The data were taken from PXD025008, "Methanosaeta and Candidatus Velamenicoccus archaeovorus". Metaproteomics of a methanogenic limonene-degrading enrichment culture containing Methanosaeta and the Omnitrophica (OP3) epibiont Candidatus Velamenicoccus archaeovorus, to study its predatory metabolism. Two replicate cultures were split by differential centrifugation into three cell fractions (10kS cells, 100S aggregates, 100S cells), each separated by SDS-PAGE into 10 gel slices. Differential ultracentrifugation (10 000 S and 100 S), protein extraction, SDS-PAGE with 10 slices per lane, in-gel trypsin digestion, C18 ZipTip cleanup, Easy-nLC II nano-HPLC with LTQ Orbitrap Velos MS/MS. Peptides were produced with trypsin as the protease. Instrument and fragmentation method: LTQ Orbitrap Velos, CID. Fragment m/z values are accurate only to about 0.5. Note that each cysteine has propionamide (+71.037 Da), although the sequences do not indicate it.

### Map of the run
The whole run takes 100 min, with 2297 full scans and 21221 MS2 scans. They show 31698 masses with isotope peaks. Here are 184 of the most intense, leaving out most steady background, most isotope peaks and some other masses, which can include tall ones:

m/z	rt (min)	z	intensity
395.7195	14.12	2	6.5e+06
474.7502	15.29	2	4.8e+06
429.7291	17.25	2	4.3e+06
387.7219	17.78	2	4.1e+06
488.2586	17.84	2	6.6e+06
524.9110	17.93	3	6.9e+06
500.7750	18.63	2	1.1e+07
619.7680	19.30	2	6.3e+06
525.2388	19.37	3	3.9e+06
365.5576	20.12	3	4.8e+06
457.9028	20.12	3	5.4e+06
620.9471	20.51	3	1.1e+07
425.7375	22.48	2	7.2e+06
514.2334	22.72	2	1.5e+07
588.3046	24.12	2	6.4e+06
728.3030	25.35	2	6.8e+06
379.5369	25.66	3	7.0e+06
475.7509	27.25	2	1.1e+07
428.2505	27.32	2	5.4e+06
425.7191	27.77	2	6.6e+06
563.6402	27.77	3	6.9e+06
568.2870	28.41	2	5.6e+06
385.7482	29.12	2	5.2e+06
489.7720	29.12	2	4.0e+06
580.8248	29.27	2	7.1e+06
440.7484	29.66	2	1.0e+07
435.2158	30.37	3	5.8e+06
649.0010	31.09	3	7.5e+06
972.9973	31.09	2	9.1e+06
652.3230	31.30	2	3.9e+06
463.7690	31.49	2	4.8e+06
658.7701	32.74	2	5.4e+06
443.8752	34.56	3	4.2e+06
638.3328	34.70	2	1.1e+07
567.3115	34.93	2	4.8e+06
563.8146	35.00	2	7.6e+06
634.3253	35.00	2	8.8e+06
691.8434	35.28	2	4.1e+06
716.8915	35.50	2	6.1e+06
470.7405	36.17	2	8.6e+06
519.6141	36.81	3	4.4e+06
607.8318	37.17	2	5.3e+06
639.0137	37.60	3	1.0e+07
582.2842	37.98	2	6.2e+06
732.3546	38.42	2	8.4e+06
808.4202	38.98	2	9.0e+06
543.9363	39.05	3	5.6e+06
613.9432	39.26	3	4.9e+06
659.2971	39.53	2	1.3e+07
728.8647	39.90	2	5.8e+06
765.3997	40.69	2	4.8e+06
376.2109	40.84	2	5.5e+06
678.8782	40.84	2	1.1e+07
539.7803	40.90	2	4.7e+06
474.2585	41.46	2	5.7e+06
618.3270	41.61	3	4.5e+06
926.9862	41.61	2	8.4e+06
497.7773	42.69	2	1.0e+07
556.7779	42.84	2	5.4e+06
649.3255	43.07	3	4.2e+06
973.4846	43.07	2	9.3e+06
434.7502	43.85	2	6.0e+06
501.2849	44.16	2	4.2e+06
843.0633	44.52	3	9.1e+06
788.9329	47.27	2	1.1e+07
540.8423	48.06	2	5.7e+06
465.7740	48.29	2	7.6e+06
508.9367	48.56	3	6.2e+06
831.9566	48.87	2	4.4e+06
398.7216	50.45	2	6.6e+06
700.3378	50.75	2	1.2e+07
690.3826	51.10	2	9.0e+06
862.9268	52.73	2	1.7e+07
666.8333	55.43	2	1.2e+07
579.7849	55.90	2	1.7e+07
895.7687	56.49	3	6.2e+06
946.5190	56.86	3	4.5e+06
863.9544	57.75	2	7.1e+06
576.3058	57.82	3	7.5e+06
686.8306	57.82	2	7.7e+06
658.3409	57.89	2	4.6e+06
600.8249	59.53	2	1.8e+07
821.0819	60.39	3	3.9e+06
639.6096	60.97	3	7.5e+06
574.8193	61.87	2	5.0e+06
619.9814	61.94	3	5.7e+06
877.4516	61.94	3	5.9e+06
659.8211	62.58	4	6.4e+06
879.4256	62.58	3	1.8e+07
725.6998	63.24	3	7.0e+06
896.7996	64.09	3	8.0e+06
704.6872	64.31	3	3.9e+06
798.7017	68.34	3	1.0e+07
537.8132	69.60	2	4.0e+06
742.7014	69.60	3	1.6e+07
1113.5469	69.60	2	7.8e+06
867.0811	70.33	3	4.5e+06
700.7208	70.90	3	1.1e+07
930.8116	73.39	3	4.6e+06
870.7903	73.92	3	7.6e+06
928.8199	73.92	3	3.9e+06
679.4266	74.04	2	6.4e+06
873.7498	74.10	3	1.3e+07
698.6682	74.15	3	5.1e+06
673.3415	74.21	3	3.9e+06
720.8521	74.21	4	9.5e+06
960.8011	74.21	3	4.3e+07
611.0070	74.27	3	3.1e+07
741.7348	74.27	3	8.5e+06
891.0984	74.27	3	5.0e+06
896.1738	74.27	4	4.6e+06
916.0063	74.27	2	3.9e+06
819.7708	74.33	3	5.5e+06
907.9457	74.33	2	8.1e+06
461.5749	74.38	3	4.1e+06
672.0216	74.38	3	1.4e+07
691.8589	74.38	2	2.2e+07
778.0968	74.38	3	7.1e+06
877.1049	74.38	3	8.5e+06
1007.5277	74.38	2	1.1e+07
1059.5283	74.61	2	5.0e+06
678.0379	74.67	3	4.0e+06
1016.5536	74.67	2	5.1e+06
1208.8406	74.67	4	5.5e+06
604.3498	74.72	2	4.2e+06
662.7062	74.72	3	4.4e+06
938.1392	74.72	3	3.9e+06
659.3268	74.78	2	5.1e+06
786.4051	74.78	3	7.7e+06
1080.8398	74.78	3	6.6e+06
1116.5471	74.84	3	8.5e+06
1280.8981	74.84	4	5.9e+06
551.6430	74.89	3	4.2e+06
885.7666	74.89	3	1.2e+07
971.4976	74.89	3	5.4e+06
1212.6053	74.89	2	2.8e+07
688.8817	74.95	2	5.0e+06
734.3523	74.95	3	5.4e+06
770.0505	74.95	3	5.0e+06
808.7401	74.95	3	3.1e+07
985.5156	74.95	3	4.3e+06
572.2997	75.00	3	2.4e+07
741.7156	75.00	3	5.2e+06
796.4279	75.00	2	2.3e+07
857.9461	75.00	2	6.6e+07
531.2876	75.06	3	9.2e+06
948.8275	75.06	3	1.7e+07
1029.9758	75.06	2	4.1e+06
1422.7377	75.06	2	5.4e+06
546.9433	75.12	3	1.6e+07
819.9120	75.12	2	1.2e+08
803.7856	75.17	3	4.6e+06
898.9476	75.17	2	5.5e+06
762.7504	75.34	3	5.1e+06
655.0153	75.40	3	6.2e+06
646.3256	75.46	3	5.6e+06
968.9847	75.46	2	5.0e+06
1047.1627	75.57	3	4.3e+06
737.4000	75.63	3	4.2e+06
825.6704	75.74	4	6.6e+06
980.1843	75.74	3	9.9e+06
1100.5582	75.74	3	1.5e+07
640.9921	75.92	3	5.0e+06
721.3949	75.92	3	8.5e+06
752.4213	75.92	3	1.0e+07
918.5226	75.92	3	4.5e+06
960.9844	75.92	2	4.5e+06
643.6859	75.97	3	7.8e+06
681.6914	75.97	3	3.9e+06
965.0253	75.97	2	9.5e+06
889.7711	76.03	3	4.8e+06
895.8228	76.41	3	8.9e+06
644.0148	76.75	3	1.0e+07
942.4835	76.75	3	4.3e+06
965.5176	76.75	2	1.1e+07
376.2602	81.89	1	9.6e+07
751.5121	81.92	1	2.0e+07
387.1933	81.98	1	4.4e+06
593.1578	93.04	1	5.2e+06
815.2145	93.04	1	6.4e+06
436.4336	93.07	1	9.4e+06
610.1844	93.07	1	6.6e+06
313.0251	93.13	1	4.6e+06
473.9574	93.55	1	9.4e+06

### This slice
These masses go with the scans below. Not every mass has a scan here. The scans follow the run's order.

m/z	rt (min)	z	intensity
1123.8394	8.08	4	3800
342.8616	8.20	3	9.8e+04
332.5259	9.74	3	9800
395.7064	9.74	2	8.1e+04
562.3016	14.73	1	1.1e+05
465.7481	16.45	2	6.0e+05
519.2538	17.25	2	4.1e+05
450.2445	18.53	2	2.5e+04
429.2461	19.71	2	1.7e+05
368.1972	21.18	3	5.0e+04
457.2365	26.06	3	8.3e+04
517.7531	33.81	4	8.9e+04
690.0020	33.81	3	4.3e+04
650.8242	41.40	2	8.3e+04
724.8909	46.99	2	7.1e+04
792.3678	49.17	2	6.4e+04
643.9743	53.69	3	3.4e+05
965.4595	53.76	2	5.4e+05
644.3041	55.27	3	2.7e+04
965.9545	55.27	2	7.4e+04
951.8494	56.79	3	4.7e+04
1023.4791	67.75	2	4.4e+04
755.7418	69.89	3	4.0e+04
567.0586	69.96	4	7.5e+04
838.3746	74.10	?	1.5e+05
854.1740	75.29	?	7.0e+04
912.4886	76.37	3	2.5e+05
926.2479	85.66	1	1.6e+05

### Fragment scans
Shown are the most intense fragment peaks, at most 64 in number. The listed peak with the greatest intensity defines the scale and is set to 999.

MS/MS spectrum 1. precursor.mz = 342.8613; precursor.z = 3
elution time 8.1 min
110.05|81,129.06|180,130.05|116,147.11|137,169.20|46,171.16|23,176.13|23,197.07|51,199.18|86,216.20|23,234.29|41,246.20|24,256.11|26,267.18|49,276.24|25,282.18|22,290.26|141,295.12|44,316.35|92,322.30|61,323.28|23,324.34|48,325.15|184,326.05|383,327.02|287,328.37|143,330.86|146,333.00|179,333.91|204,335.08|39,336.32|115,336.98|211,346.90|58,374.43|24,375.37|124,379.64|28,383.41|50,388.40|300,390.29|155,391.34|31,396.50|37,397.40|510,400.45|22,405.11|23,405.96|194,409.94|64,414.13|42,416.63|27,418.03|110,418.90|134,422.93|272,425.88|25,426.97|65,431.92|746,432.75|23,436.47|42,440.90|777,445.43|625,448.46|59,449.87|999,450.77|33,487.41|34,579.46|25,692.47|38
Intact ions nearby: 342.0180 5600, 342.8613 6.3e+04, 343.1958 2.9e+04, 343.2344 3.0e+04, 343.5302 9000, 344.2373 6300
Top candidate: HGRVELTSK - 99%
Matched peaks: 147.11 (y1) | 234.29 (y2) | 445.43 (y8^2) | 290.26 (b5^2) | 692.47 (b6) | 397.40 (b7^2) | 440.90 (b8^2) | 129.06 (y1-H2O) | 388.40 (b7-H2O^2) | 431.92 (b8-H2O^2) | 336.98 (precursor-H2O^3) | 110.05 (Imm-H)

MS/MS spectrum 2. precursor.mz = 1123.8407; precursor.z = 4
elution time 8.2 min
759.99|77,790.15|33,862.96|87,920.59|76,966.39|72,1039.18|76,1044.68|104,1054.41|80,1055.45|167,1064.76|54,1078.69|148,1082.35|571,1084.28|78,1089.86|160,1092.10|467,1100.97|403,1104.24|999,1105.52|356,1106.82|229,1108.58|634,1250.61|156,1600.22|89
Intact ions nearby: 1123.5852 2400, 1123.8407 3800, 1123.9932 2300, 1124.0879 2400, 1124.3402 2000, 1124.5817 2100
Top candidate: none found

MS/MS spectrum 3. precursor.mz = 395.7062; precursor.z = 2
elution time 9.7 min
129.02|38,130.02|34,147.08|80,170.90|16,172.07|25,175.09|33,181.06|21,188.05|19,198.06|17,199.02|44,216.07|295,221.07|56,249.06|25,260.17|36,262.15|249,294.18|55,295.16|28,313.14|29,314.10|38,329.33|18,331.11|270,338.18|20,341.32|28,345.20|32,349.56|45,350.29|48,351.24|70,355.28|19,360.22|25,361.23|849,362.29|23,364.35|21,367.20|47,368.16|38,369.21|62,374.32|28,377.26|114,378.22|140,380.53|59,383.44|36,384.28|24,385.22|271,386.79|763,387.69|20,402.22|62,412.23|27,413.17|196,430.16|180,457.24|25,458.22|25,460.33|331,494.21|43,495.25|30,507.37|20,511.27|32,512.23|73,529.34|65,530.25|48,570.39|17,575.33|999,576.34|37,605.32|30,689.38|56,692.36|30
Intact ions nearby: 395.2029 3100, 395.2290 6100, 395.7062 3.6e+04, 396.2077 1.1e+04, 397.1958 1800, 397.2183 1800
Top candidate: TNDVVSR - 99%
Matched peaks: 175.09 (y1) | 262.15 (y2) | 361.23 (y3) | 460.33 (y4) | 575.33 (y5) | 689.38 (y6) | 216.07 (b2) | 331.11 (b3) | 430.16 (b4) | 529.34 (b5) | 198.06 (b2-H2O) | 199.02 (b2-NH3) | 313.14 (b3-H2O) | 314.10 (b3-NH3) | 412.23 (b4-H2O) | 413.17 (b4-NH3) | 511.27 (b5-H2O) | 512.23 (b5-NH3) | 402.22 (a4) | 386.79 (precursor-H2O^2) | 362.29 (y3 isotope) | 576.34 (y5 isotope)

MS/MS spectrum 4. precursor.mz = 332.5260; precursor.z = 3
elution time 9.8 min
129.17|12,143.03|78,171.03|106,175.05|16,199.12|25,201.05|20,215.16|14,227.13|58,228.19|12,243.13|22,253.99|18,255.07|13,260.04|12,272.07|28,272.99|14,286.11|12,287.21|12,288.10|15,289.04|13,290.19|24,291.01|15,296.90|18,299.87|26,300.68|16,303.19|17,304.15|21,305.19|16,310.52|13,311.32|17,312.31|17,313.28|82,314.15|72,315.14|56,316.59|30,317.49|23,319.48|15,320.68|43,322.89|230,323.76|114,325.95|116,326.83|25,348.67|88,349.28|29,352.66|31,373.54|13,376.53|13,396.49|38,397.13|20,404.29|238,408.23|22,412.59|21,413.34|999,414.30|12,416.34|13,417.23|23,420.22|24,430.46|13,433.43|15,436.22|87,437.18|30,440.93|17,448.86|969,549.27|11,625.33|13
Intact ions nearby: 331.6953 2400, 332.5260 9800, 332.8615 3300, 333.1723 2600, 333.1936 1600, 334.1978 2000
Top candidate: VAEAPQRPK - 99%
Matched peaks: 313.28 (y5^2) | 348.67 (y6^2) | 413.34 (y7^2) | 448.86 (y8^2) | 171.03 (b2) | 404.29 (y7-H2O^2) | 143.03 (a2) | 272.07 (a3)

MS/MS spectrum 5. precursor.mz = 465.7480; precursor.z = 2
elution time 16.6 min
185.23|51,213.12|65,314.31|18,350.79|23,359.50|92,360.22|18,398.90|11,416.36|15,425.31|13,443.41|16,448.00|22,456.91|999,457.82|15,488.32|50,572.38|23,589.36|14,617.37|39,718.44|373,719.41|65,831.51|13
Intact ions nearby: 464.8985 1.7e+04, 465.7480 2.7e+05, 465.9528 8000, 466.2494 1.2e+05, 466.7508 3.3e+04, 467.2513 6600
Top candidate: VLTEEPSR - 99%
Matched peaks: 488.32 (y4) | 617.37 (y5) | 718.44 (y6) | 213.12 (b2) | 314.31 (b3) | 443.41 (b4) | 572.38 (b5) | 350.79 (y6-H2O^2) | 425.31 (b4-H2O) | 185.23 (a2) | 359.50 (y6^2 or y3) | 456.91 (precursor-H2O^2) | 719.41 (y6 isotope)

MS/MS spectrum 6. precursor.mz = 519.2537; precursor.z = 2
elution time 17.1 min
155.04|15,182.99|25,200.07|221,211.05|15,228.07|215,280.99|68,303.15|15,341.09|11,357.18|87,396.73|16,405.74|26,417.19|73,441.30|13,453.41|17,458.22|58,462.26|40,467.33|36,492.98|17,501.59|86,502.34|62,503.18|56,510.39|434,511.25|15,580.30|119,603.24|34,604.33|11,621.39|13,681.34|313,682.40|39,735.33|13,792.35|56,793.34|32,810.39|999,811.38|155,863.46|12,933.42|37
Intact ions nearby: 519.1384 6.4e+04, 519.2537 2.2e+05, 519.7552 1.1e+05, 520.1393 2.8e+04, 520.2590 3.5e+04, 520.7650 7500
Top candidate: NIETYNQR - 99%
Matched peaks: 303.15 (y2) | 417.19 (y3) | 580.30 (y4) | 681.34 (y5) | 810.39 (y6) | 405.74 (y6^2) | 462.26 (y7^2) | 228.07 (b2) | 357.18 (b3) | 458.22 (b4) | 735.33 (b6) | 792.35 (y6-H2O) | 603.24 (b5-H2O) | 200.07 (a2) | 510.39 (precursor-H2O^2) | 682.40 (y5 isotope) | 811.38 (y6 isotope)

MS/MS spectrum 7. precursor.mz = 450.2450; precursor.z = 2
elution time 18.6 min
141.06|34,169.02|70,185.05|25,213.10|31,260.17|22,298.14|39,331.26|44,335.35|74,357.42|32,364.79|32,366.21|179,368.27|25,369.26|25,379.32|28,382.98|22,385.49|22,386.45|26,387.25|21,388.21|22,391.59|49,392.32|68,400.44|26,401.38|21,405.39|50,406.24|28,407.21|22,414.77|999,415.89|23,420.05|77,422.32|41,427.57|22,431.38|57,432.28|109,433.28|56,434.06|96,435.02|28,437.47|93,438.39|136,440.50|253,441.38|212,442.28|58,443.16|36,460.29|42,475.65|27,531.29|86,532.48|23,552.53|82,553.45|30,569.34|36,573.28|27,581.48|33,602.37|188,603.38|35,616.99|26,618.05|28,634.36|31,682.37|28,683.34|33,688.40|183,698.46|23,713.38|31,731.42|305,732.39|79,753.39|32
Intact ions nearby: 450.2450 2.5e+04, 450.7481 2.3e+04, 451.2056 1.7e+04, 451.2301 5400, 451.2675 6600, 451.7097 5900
Top candidate: APEAAEALK - 99%
Matched peaks: 260.17 (y2) | 331.26 (y3) | 460.29 (y4) | 531.29 (y5) | 602.37 (y6) | 731.42 (y7) | 366.21 (y7^2) | 414.77 (y8^2) | 169.02 (b2) | 298.14 (b3) | 369.26 (b4) | 569.34 (b6) | 753.39 (b8) | 713.38 (y7-H2O) | 141.06 (a2) | 532.48 (y5 isotope) | 603.38 (y6 isotope) | 732.39 (y7 isotope)

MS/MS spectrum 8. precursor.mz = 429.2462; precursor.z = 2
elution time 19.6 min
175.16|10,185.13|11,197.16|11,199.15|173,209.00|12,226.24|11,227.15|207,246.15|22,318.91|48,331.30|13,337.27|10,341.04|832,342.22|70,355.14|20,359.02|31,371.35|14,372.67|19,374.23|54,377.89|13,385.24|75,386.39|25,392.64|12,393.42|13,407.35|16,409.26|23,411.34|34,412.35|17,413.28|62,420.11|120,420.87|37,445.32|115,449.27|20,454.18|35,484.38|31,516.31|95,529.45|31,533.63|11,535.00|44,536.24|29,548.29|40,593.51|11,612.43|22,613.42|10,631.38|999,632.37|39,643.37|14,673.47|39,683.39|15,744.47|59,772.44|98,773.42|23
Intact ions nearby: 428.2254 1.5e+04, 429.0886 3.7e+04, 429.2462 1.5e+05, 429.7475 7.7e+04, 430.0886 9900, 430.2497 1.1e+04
Top candidate: ILDAAQAR - 99%
Matched peaks: 246.15 (y2) | 374.23 (y3) | 445.32 (y4) | 516.31 (y5) | 631.38 (y6) | 744.47 (y7) | 227.15 (b2) | 413.28 (b4) | 484.38 (b5) | 612.43 (b6) | 199.15 (a2) | 385.24 (a4) | 420.11 (precursor-H2O^2) | 632.37 (y6 isotope)

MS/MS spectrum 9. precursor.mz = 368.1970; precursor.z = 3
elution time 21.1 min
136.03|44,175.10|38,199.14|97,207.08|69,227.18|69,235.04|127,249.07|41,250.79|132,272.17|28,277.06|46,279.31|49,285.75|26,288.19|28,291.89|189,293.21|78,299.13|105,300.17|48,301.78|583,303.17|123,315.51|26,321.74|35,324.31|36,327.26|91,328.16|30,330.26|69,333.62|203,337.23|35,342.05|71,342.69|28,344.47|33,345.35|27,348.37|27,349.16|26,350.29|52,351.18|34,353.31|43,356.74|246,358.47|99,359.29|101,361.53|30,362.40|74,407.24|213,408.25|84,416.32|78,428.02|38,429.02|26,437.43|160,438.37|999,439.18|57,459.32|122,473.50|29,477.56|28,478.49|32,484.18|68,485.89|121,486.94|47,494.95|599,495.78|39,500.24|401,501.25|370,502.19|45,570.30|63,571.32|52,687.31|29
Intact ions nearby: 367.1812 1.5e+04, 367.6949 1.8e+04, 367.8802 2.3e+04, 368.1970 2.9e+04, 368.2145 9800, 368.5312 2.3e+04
Top candidate: NDRDWLKR - 98%
Matched peaks: 175.10 (y1) | 303.17 (y2) | 416.32 (y3) | 301.78 (y4^2) | 359.29 (y5^2) | 437.43 (y6^2) | 291.89 (y6^3) | 494.95 (y7^2) | 687.31 (b5) | 485.89 (y7-H2O^2)

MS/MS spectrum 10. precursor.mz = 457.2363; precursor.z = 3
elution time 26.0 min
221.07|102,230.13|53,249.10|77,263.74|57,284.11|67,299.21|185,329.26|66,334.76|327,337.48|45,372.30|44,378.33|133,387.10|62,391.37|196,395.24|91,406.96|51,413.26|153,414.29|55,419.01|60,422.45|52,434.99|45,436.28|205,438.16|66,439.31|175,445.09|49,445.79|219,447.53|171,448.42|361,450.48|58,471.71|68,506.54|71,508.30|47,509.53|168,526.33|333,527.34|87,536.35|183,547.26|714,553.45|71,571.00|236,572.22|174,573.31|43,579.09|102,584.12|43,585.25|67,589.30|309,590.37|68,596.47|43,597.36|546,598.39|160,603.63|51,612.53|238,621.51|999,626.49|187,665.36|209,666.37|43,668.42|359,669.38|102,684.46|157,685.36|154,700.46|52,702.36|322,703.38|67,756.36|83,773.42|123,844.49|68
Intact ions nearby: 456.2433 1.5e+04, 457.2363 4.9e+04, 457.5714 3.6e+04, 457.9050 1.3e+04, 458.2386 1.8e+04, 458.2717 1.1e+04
Top candidate: KTEDDIAALEHK - 99%
Matched peaks: 284.11 (y2) | 413.26 (y3) | 526.33 (y4) | 263.74 (y4^2) | 597.36 (y5) | 299.21 (y5^2) | 668.42 (y6) | 334.76 (y6^2) | 391.37 (y7^2) | 571.00 (y10^2) | 621.51 (y11^2) | 230.13 (b2) | 589.30 (b5) | 702.36 (b6) | 773.42 (b7) | 844.49 (b8) | 395.24 (y3-H2O) | 508.30 (y4-H2O) | 756.36 (b7-NH3) | 378.33 (b7-H2O^2) | 612.53 (b11^2 or y11-H2O^2) | 414.29 (y3 isotope) | 527.34 (y4 isotope) | 590.37 (b5 isotope) | 598.39 (y5 isotope) | 669.38 (y6 isotope) | 703.38 (b6 isotope)

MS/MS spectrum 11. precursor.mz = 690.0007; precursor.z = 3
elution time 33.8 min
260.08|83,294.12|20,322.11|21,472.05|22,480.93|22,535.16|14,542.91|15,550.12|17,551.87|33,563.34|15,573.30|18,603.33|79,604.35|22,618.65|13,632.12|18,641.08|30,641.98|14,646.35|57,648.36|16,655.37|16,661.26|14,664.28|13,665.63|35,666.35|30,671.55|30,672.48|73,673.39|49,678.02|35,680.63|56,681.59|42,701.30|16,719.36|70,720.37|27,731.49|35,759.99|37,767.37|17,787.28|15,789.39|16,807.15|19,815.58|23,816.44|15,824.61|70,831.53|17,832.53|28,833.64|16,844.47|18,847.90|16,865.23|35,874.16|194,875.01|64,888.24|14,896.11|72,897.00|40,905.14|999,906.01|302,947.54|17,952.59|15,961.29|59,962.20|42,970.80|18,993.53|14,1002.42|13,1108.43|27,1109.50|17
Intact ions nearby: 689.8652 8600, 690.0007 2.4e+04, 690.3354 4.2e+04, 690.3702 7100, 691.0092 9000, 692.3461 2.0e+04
Top candidate: FCVEKEGEDQISEKDIK - 99%
Matched peaks: 260.08 (y2) | 719.36 (y6) | 832.53 (y7) | 480.93 (y8^2) | 759.99 (y13^2) | 824.61 (y14^2) | 874.16 (y15^2) | 322.11 (b2) | 1108.43 (b9) | 905.14 (b15^2) | 720.37 (y6 isotope) | 833.64 (y7 isotope) | 1109.50 (b9 isotope)

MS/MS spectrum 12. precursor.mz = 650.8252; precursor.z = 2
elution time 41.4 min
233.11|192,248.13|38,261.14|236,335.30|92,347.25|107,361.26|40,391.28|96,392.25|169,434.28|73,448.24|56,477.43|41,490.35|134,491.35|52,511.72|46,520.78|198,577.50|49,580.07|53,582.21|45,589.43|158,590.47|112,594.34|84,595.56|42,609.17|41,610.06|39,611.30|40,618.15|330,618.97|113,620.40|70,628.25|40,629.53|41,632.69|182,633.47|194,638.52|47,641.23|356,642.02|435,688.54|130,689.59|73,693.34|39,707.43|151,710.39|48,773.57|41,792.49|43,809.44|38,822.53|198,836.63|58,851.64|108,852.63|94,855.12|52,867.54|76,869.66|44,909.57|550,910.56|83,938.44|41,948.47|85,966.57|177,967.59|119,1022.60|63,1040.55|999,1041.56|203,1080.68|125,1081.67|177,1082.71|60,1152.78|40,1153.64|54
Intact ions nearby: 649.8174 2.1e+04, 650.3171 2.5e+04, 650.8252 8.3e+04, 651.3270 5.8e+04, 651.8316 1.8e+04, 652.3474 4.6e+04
Top candidate: FLMSDSSVVSTK - 99%
Matched peaks: 248.13 (y2) | 335.30 (y3) | 434.28 (y4) | 620.40 (y6) | 707.43 (y7) | 822.53 (y8) | 909.57 (y9) | 1040.55 (y10) | 520.78 (y10^2) | 1153.64 (y11) | 261.14 (b2) | 392.25 (b3) | 594.34 (b5) | 867.54 (b8) | 966.57 (b9) | 1022.60 (y10-H2O) | 948.47 (b9-H2O) | 233.11 (a2) | 642.02 (precursor-H2O^2) | 910.56 (y9 isotope) | 967.59 (b9 isotope) | 1041.56 (y10 isotope)

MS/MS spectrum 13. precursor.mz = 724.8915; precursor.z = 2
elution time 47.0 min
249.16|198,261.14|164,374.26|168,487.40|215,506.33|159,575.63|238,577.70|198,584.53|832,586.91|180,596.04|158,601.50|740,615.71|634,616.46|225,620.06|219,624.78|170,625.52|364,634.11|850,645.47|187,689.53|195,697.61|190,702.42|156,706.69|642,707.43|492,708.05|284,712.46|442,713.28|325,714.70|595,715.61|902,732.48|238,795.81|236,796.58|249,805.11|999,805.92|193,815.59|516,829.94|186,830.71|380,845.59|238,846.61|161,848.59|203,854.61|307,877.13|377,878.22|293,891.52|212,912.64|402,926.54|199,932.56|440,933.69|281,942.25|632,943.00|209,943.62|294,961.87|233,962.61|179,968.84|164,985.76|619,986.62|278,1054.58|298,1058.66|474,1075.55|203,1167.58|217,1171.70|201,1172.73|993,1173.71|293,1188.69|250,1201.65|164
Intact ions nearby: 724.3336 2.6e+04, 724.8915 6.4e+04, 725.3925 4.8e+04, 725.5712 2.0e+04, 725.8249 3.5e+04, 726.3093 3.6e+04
Top candidate: YINDQTLNLINK - 99%
Matched peaks: 261.14 (y2) | 487.40 (y4) | 601.50 (y5) | 714.70 (y6) | 815.59 (y7) | 943.62 (y8) | 1058.66 (y9) | 1172.73 (y10) | 586.91 (y10^2) | 506.33 (b4) | 848.59 (b7) | 962.61 (b8) | 1075.55 (b9) | 1188.69 (b10) | 1171.70 (b10-NH3) | 249.16 (a2) | 374.26 (b3-NH3 or y3) | 1173.71 (y10 isotope)

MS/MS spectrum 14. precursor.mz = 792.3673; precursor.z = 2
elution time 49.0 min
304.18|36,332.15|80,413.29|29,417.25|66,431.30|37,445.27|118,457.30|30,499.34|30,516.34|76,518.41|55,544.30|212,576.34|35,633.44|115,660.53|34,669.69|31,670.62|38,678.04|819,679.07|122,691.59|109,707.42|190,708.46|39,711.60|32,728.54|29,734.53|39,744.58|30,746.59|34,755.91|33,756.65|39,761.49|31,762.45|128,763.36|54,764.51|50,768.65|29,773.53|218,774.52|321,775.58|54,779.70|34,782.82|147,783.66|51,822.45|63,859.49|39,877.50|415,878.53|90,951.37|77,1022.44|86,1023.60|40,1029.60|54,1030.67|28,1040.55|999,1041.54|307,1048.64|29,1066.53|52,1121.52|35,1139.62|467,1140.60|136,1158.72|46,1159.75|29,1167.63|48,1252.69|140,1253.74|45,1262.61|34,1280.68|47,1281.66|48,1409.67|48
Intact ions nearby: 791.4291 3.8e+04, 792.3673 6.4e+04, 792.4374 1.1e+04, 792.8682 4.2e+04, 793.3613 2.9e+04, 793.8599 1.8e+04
Top candidate: AMEIVYDEDTLER - 99%
Matched peaks: 518.41 (y4) | 633.44 (y5) | 762.45 (y6) | 877.50 (y7) | 1040.55 (y8) | 1139.62 (y9) | 1252.69 (y10) | 691.59 (y11^2) | 332.15 (b3) | 445.27 (b4) | 544.30 (b5) | 707.42 (b6) | 822.45 (b7) | 951.37 (b8) | 1066.53 (b9) | 1167.63 (b10) | 1280.68 (b11) | 1409.67 (b12) | 859.49 (y7-H2O) | 1022.44 (y8-H2O) | 1121.52 (y9-H2O) | 1048.64 (b9-H2O) | 1262.61 (b11-H2O) | 516.34 (a5) | 708.46 (b6 isotope) | 763.36 (y6 isotope) | 878.53 (y7 isotope) | 1041.54 (y8 isotope) | 1140.60 (y9 isotope) | 1253.74 (y10 isotope) | 1281.66 (b11 isotope)

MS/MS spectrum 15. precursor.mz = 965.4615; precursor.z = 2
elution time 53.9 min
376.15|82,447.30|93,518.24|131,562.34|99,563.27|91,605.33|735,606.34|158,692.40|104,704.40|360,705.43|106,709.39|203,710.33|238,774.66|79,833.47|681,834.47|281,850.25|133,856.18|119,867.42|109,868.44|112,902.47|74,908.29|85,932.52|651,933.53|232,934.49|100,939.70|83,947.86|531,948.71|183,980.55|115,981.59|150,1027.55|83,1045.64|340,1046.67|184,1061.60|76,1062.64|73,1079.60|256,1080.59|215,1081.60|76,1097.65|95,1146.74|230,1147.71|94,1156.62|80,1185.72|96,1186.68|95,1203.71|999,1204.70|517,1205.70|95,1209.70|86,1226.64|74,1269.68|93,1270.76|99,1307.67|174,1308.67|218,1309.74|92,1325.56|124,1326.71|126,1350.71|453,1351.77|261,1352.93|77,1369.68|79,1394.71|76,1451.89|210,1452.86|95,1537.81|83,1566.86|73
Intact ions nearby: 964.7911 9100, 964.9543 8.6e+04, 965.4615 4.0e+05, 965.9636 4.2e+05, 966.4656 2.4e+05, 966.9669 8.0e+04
Top candidate: GGSYNTFGTLVEVSAANDK - 99%
Matched peaks: 376.15 (y3) | 447.30 (y4) | 518.24 (y5) | 605.33 (y6) | 704.40 (y7) | 833.47 (y8) | 932.52 (y9) | 1045.64 (y10) | 1146.74 (y11) | 1203.71 (y12) | 1350.71 (y13) | 1451.89 (y14) | 1097.65 (b11) | 1226.64 (b12) | 1325.56 (b13) | 1185.72 (y12-H2O) | 774.66 (y15-H2O^2) | 562.34 (b6-H2O) | 709.39 (b7-H2O) | 710.33 (b7-NH3) | 867.42 (b9-H2O) | 868.44 (b9-NH3) | 980.55 (b10-H2O) | 981.59 (b10-NH3) | 1079.60 (b11-H2O) | 1307.67 (b13-H2O) | 1308.67 (b13-NH3) | 1394.71 (b14-H2O) | 1537.81 (b16-NH3) | 606.34 (y6 isotope) | 705.43 (y7 isotope) | 834.47 (y8 isotope) | 933.53 (y9 isotope) | 1046.67 (y10 isotope) | 1147.71 (y11 isotope) | 1204.70 (y12 isotope) | 1309.74 (b13-NH3 isotope) | 1326.71 (b13 isotope) | 1351.77 (y13 isotope) | 1452.86 (y14 isotope)

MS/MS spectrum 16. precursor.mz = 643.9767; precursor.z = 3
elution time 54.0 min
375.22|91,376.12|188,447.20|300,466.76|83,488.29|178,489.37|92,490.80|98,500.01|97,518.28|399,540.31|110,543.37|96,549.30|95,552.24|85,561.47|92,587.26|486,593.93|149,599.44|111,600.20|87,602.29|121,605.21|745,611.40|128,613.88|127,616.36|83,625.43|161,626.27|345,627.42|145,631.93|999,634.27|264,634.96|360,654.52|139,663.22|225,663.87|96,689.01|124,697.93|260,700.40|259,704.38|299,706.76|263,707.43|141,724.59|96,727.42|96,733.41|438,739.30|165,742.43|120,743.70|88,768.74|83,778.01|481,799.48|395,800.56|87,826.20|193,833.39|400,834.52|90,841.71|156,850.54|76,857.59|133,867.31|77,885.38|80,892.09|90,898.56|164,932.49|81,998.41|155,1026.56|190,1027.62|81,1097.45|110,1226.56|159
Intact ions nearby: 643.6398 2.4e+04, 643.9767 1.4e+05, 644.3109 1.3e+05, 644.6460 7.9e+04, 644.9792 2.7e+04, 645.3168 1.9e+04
The same neutral mass as scan 15, at another charge and at about the same time. Shared peaks include that scan's b12, y3, y4, y5, y6, y7, y8 and y9.
Top candidate: GGSYNTFGTLVEVSAANDK - 99%
Matched peaks: 376.12 (y3) | 447.20 (y4) | 518.28 (y5) | 605.21 (y6) | 704.38 (y7) | 833.39 (y8) | 932.49 (y9) | 466.76 (y9^2) | 602.29 (y12^2) | 727.42 (b7) | 885.38 (b9) | 998.41 (b10) | 500.01 (b10^2) | 1097.45 (b11) | 549.30 (b11^2) | 1226.56 (b12) | 613.88 (b12^2) | 663.22 (b13^2) | 706.76 (b14^2) | 742.43 (b15^2) | 778.01 (b16^2) | 587.26 (y6-H2O) | 867.31 (b9-H2O) | 490.80 (b10-H2O^2) | 540.31 (b11-H2O^2) | 697.93 (b14-H2O^2) | 733.41 (b15-H2O^2) | 552.24 (a6) | 834.52 (y8 isotope)

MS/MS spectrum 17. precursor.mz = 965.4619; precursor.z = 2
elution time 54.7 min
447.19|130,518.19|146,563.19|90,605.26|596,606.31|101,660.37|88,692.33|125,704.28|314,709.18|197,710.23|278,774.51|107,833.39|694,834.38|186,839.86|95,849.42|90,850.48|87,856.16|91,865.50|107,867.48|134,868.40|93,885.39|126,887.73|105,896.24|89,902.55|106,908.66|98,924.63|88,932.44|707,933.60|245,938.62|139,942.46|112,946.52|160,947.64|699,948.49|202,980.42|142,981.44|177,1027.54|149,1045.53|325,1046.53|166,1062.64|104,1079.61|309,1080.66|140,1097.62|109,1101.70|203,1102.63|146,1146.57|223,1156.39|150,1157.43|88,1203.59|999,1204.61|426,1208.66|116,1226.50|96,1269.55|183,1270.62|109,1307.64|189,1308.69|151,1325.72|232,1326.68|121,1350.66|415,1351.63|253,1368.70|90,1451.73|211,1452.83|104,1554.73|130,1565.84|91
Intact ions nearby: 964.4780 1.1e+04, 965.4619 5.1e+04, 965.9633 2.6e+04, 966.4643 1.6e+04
Same precursor as scan 15. Shared peaks include scan 15's y7, y8, y9, y10, y11, y12, y13 and y14.
Top candidate: GGSYNTFGTLVEVSAANDK - 99%
Matched peaks: 447.19 (y4) | 518.19 (y5) | 605.26 (y6) | 704.28 (y7) | 833.39 (y8) | 932.44 (y9) | 1045.53 (y10) | 1146.57 (y11) | 1203.59 (y12) | 1350.66 (y13) | 1451.73 (y14) | 1565.84 (y15) | 908.66 (y17^2) | 885.39 (b9) | 1097.62 (b11) | 1226.50 (b12) | 1325.72 (b13) | 1554.73 (b16) | 1027.54 (y10-H2O) | 563.19 (b6-NH3) | 709.18 (b7-H2O) | 710.23 (b7-NH3) | 980.42 (b10-H2O) | 981.44 (b10-NH3) | 1307.64 (b13-H2O) | 606.31 (y6 isotope) | 834.38 (y8 isotope) | 933.60 (y9 isotope) | 1046.53 (y10 isotope) | 1204.61 (y12 isotope) | 1308.69 (b13-H2O isotope) | 1326.68 (b13 isotope) | 1351.63 (y13 isotope) | 1452.83 (y14 isotope)

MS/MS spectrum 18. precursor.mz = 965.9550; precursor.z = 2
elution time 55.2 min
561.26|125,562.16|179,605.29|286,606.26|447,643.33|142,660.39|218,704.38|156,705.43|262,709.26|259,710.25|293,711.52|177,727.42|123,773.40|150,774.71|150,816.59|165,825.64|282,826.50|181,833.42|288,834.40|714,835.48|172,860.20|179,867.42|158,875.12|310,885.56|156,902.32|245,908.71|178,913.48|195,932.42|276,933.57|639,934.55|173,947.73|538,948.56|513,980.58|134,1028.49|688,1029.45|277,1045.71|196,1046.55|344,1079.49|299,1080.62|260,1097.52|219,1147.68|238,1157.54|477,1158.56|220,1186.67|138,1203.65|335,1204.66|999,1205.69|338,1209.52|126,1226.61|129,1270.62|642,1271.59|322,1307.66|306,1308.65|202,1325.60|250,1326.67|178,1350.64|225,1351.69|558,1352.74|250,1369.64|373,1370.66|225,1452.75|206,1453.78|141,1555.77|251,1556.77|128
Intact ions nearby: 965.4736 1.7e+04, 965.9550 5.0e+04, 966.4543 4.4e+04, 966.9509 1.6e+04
Against scan 17, the neutral mass is about 0.99 Da heavier. Shared peaks include that scan's b11, b12 and b13.
Top candidate: GGSYNTFGTLVEVSAAN[Deamidated]DK - 85%
Matched peaks: 606.26 (y6) | 705.43 (y7) | 834.40 (y8) | 933.57 (y9) | 1046.55 (y10) | 1147.68 (y11) | 1204.66 (y12) | 1351.69 (y13) | 1452.75 (y14) | 727.42 (b7) | 1097.52 (b11) | 1226.61 (b12) | 1325.60 (b13) | 562.16 (b6-H2O) | 709.26 (b7-H2O) | 710.25 (b7-NH3) | 867.42 (b9-H2O) | 1079.49 (b11-H2O) | 1209.52 (b12-NH3) | 1307.66 (b13-H2O) | 835.48 (y8 isotope) | 934.55 (y9 isotope) | 1080.62 (b11-H2O isotope) | 1205.69 (y12 isotope) | 1326.67 (b13 isotope) | 1352.74 (y13 isotope) | 1453.78 (y14 isotope)

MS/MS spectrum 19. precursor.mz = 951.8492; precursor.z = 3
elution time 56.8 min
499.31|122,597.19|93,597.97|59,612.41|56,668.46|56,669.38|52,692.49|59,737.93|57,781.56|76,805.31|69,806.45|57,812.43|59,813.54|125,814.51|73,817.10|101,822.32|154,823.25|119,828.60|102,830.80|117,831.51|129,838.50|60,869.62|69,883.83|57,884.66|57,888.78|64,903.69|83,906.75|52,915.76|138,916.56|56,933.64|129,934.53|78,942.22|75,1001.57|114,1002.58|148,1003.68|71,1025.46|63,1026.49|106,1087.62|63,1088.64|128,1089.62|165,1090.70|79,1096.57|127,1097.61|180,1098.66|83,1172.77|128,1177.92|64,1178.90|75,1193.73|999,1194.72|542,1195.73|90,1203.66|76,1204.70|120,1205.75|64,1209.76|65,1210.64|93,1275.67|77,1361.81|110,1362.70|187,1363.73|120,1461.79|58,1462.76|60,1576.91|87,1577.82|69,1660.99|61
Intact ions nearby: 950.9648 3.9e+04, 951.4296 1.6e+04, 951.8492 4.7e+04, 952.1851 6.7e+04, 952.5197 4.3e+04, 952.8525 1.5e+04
Top candidate: no reliable match

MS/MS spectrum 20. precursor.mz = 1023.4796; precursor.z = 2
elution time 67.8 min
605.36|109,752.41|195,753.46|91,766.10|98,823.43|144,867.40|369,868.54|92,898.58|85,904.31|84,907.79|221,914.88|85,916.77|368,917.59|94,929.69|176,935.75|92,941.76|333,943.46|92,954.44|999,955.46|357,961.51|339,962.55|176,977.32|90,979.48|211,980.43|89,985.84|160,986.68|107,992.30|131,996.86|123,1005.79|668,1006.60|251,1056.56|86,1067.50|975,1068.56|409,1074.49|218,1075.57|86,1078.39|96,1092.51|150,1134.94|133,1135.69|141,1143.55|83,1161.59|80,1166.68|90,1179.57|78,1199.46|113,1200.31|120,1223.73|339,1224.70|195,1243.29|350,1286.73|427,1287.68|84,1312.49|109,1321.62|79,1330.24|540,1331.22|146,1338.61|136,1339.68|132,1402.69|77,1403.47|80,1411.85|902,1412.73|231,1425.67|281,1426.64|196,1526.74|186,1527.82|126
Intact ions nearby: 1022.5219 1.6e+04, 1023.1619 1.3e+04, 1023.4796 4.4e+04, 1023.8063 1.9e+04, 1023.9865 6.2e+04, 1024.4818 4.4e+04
Top candidate: LTFGTTSDGVLSDFNNAMR - 99%
Matched peaks: 605.36 (y5) | 752.41 (y6) | 867.40 (y7) | 954.44 (y8) | 1067.50 (y9) | 1166.68 (y10) | 1223.73 (y11) | 1338.61 (y12) | 1425.67 (y13) | 1526.74 (y14) | 916.77 (y17^2) | 823.43 (b8) | 979.48 (b10) | 1092.51 (b11) | 1179.57 (b12) | 1321.62 (y12-NH3) | 961.51 (b10-H2O) | 1074.49 (b11-H2O) | 1161.59 (b12-H2O) | 753.46 (y6 isotope) | 868.54 (y7 isotope) | 955.46 (y8 isotope) | 962.55 (b10-H2O isotope) | 980.43 (b10 isotope) | 1068.56 (y9 isotope) | 1075.57 (b11-H2O isotope) | 1224.70 (y11 isotope) | 1339.68 (y12 isotope) | 1426.64 (y13 isotope) | 1527.82 (y14 isotope)

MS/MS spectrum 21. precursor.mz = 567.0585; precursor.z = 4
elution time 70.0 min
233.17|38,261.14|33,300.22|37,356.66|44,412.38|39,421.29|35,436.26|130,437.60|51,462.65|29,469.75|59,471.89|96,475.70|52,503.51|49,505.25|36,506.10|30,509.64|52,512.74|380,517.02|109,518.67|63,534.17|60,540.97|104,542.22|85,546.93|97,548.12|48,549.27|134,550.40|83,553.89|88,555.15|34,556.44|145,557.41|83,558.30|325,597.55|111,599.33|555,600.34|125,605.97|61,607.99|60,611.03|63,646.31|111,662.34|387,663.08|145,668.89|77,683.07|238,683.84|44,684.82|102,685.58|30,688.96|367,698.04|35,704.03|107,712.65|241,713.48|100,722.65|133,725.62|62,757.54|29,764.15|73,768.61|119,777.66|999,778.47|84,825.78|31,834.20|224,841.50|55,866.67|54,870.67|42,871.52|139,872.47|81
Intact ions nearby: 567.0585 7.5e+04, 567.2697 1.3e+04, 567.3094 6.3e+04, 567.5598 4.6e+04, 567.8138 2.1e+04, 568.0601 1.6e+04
Top candidate: DKLESLALKDPLTEIYNFR - 99%
Matched peaks: 436.26 (y3) | 599.33 (y4) | 841.50 (y6) | 471.89 (y7^2) | 757.54 (b7) | 870.67 (b8) | 605.97 (b11^2) | 662.34 (b12^2) | 777.66 (b14^2) | 834.20 (b15^2) | 704.03 (b13-H2O^2) | 768.61 (b14-H2O^2) | 556.44 (b15^3 or b5-NH3) | 712.65 (y5 or b13^2) | 600.34 (y4 isotope)

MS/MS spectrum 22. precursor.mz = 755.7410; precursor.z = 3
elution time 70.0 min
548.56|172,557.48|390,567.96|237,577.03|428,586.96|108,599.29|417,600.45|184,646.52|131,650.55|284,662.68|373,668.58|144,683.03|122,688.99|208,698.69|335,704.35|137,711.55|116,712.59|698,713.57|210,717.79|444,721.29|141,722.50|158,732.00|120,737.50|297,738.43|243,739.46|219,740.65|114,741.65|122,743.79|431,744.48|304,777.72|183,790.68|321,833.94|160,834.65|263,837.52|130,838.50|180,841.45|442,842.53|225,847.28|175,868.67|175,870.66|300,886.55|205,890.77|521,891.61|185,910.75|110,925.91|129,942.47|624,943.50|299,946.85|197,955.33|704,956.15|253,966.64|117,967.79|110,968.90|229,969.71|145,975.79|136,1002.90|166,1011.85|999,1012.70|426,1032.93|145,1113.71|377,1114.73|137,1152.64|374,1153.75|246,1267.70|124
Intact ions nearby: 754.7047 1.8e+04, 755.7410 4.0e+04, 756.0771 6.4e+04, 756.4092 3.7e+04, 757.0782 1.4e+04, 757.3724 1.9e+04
Same neutral mass as scan 21, in a different charge state and at about the same time. Recurring here: scan 21's b8, b12^2, b14^2, b15^2, y4 and y6.
Top candidate: DKLESLALKDPLTEIYNFR - 99%
Matched peaks: 599.29 (y4) | 841.45 (y6) | 942.47 (y7) | 1152.64 (y9) | 577.03 (y9^2) | 1267.70 (y10) | 698.69 (y11^2) | 790.68 (y13^2) | 847.28 (y14^2) | 890.77 (y15^2) | 955.33 (y16^2) | 1011.85 (y17^2) | 717.79 (y18^3) | 870.66 (b8) | 1113.71 (b10) | 557.48 (b10^2) | 662.68 (b12^2) | 777.72 (b14^2) | 833.94 (b15^2) | 712.59 (y5 or b13^2) | 600.45 (y4 isotope) | 842.53 (y6 isotope) | 943.50 (y7 isotope) | 1114.73 (b10 isotope) | 1153.75 (y9 isotope)

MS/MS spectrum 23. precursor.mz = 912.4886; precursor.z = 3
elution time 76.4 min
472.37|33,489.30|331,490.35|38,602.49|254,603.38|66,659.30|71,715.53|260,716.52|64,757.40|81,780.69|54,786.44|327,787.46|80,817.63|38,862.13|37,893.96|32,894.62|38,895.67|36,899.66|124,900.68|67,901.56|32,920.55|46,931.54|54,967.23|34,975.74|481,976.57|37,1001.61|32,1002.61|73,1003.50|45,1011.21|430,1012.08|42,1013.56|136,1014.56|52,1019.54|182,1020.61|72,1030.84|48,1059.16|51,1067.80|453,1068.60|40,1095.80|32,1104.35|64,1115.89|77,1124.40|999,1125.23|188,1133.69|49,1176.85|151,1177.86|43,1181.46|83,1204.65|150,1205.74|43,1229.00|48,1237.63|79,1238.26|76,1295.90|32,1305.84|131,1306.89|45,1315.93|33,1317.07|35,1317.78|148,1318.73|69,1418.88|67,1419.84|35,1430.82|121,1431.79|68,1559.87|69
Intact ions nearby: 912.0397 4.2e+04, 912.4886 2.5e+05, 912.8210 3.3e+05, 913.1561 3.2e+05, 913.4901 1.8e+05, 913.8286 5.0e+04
Top candidate: LAQSELDYVNALIEYNIALINLDK - 99%
Matched peaks: 489.30 (y4) | 602.49 (y5) | 715.53 (y6) | 786.44 (y7) | 899.66 (y8) | 1013.56 (y9) | 1176.85 (y10) | 1305.84 (y11) | 1418.88 (y12) | 1104.35 (y19^2) | 757.40 (b7) | 920.55 (b8) | 1019.54 (b9) | 1133.69 (b10) | 1204.65 (b11) | 1317.78 (b12) | 1430.82 (b13) | 1559.87 (b14) | 862.13 (b15^2) | 975.74 (b17^2) | 1011.21 (b18^2) | 1067.80 (b19^2) | 1124.40 (b20^2) | 1181.46 (b21^2) | 472.37 (y4-NH3) | 1001.61 (b9-H2O) | 490.35 (y4 isotope) | 603.38 (y5 isotope) | 716.52 (y6 isotope) | 787.46 (y7 isotope) | 900.68 (y8 isotope) | 1014.56 (y9 isotope) | 1020.61 (b9 isotope) | 1177.86 (y10 isotope) | 1205.74 (b11 isotope) | 1306.89 (y11 isotope) | 1318.73 (b12 isotope) | 1419.84 (y12 isotope) | 1431.79 (b13 isotope)

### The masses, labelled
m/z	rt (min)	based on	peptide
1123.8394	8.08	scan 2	unknown
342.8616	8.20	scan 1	HGRVELTSK
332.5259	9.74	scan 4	VAEAPQRPK
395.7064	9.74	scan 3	TNDVVSR
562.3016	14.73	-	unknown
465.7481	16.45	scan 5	VLTEEPSR
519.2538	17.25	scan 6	NIETYNQR
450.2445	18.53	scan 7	APEAAEALK
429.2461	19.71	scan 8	ILDAAQAR
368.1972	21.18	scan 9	NDRDWLKR
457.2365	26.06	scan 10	KTEDDIAALEHK
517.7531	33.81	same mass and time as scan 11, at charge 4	FCVEKEGEDQISEKDIK
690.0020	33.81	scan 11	FCVEKEGEDQISEKDIK
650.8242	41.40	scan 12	FLMSDSSVVSTK
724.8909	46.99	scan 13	YINDQTLNLINK
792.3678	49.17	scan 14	AMEIVYDEDTLER
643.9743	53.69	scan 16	GGSYNTFGTLVEVSAANDK
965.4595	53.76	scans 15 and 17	GGSYNTFGTLVEVSAANDK
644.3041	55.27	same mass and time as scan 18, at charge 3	GGSYNTFGTLVEVSAAN[Deamidated]DK
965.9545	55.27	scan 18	GGSYNTFGTLVEVSAAN[Deamidated]DK
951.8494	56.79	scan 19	unknown
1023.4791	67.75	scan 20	LTFGTTSDGVLSDFNNAMR
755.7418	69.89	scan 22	DKLESLALKDPLTEIYNFR
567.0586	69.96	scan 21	DKLESLALKDPLTEIYNFR
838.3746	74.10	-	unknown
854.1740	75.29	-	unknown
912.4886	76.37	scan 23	LAQSELDYVNALIEYNIALINLDK
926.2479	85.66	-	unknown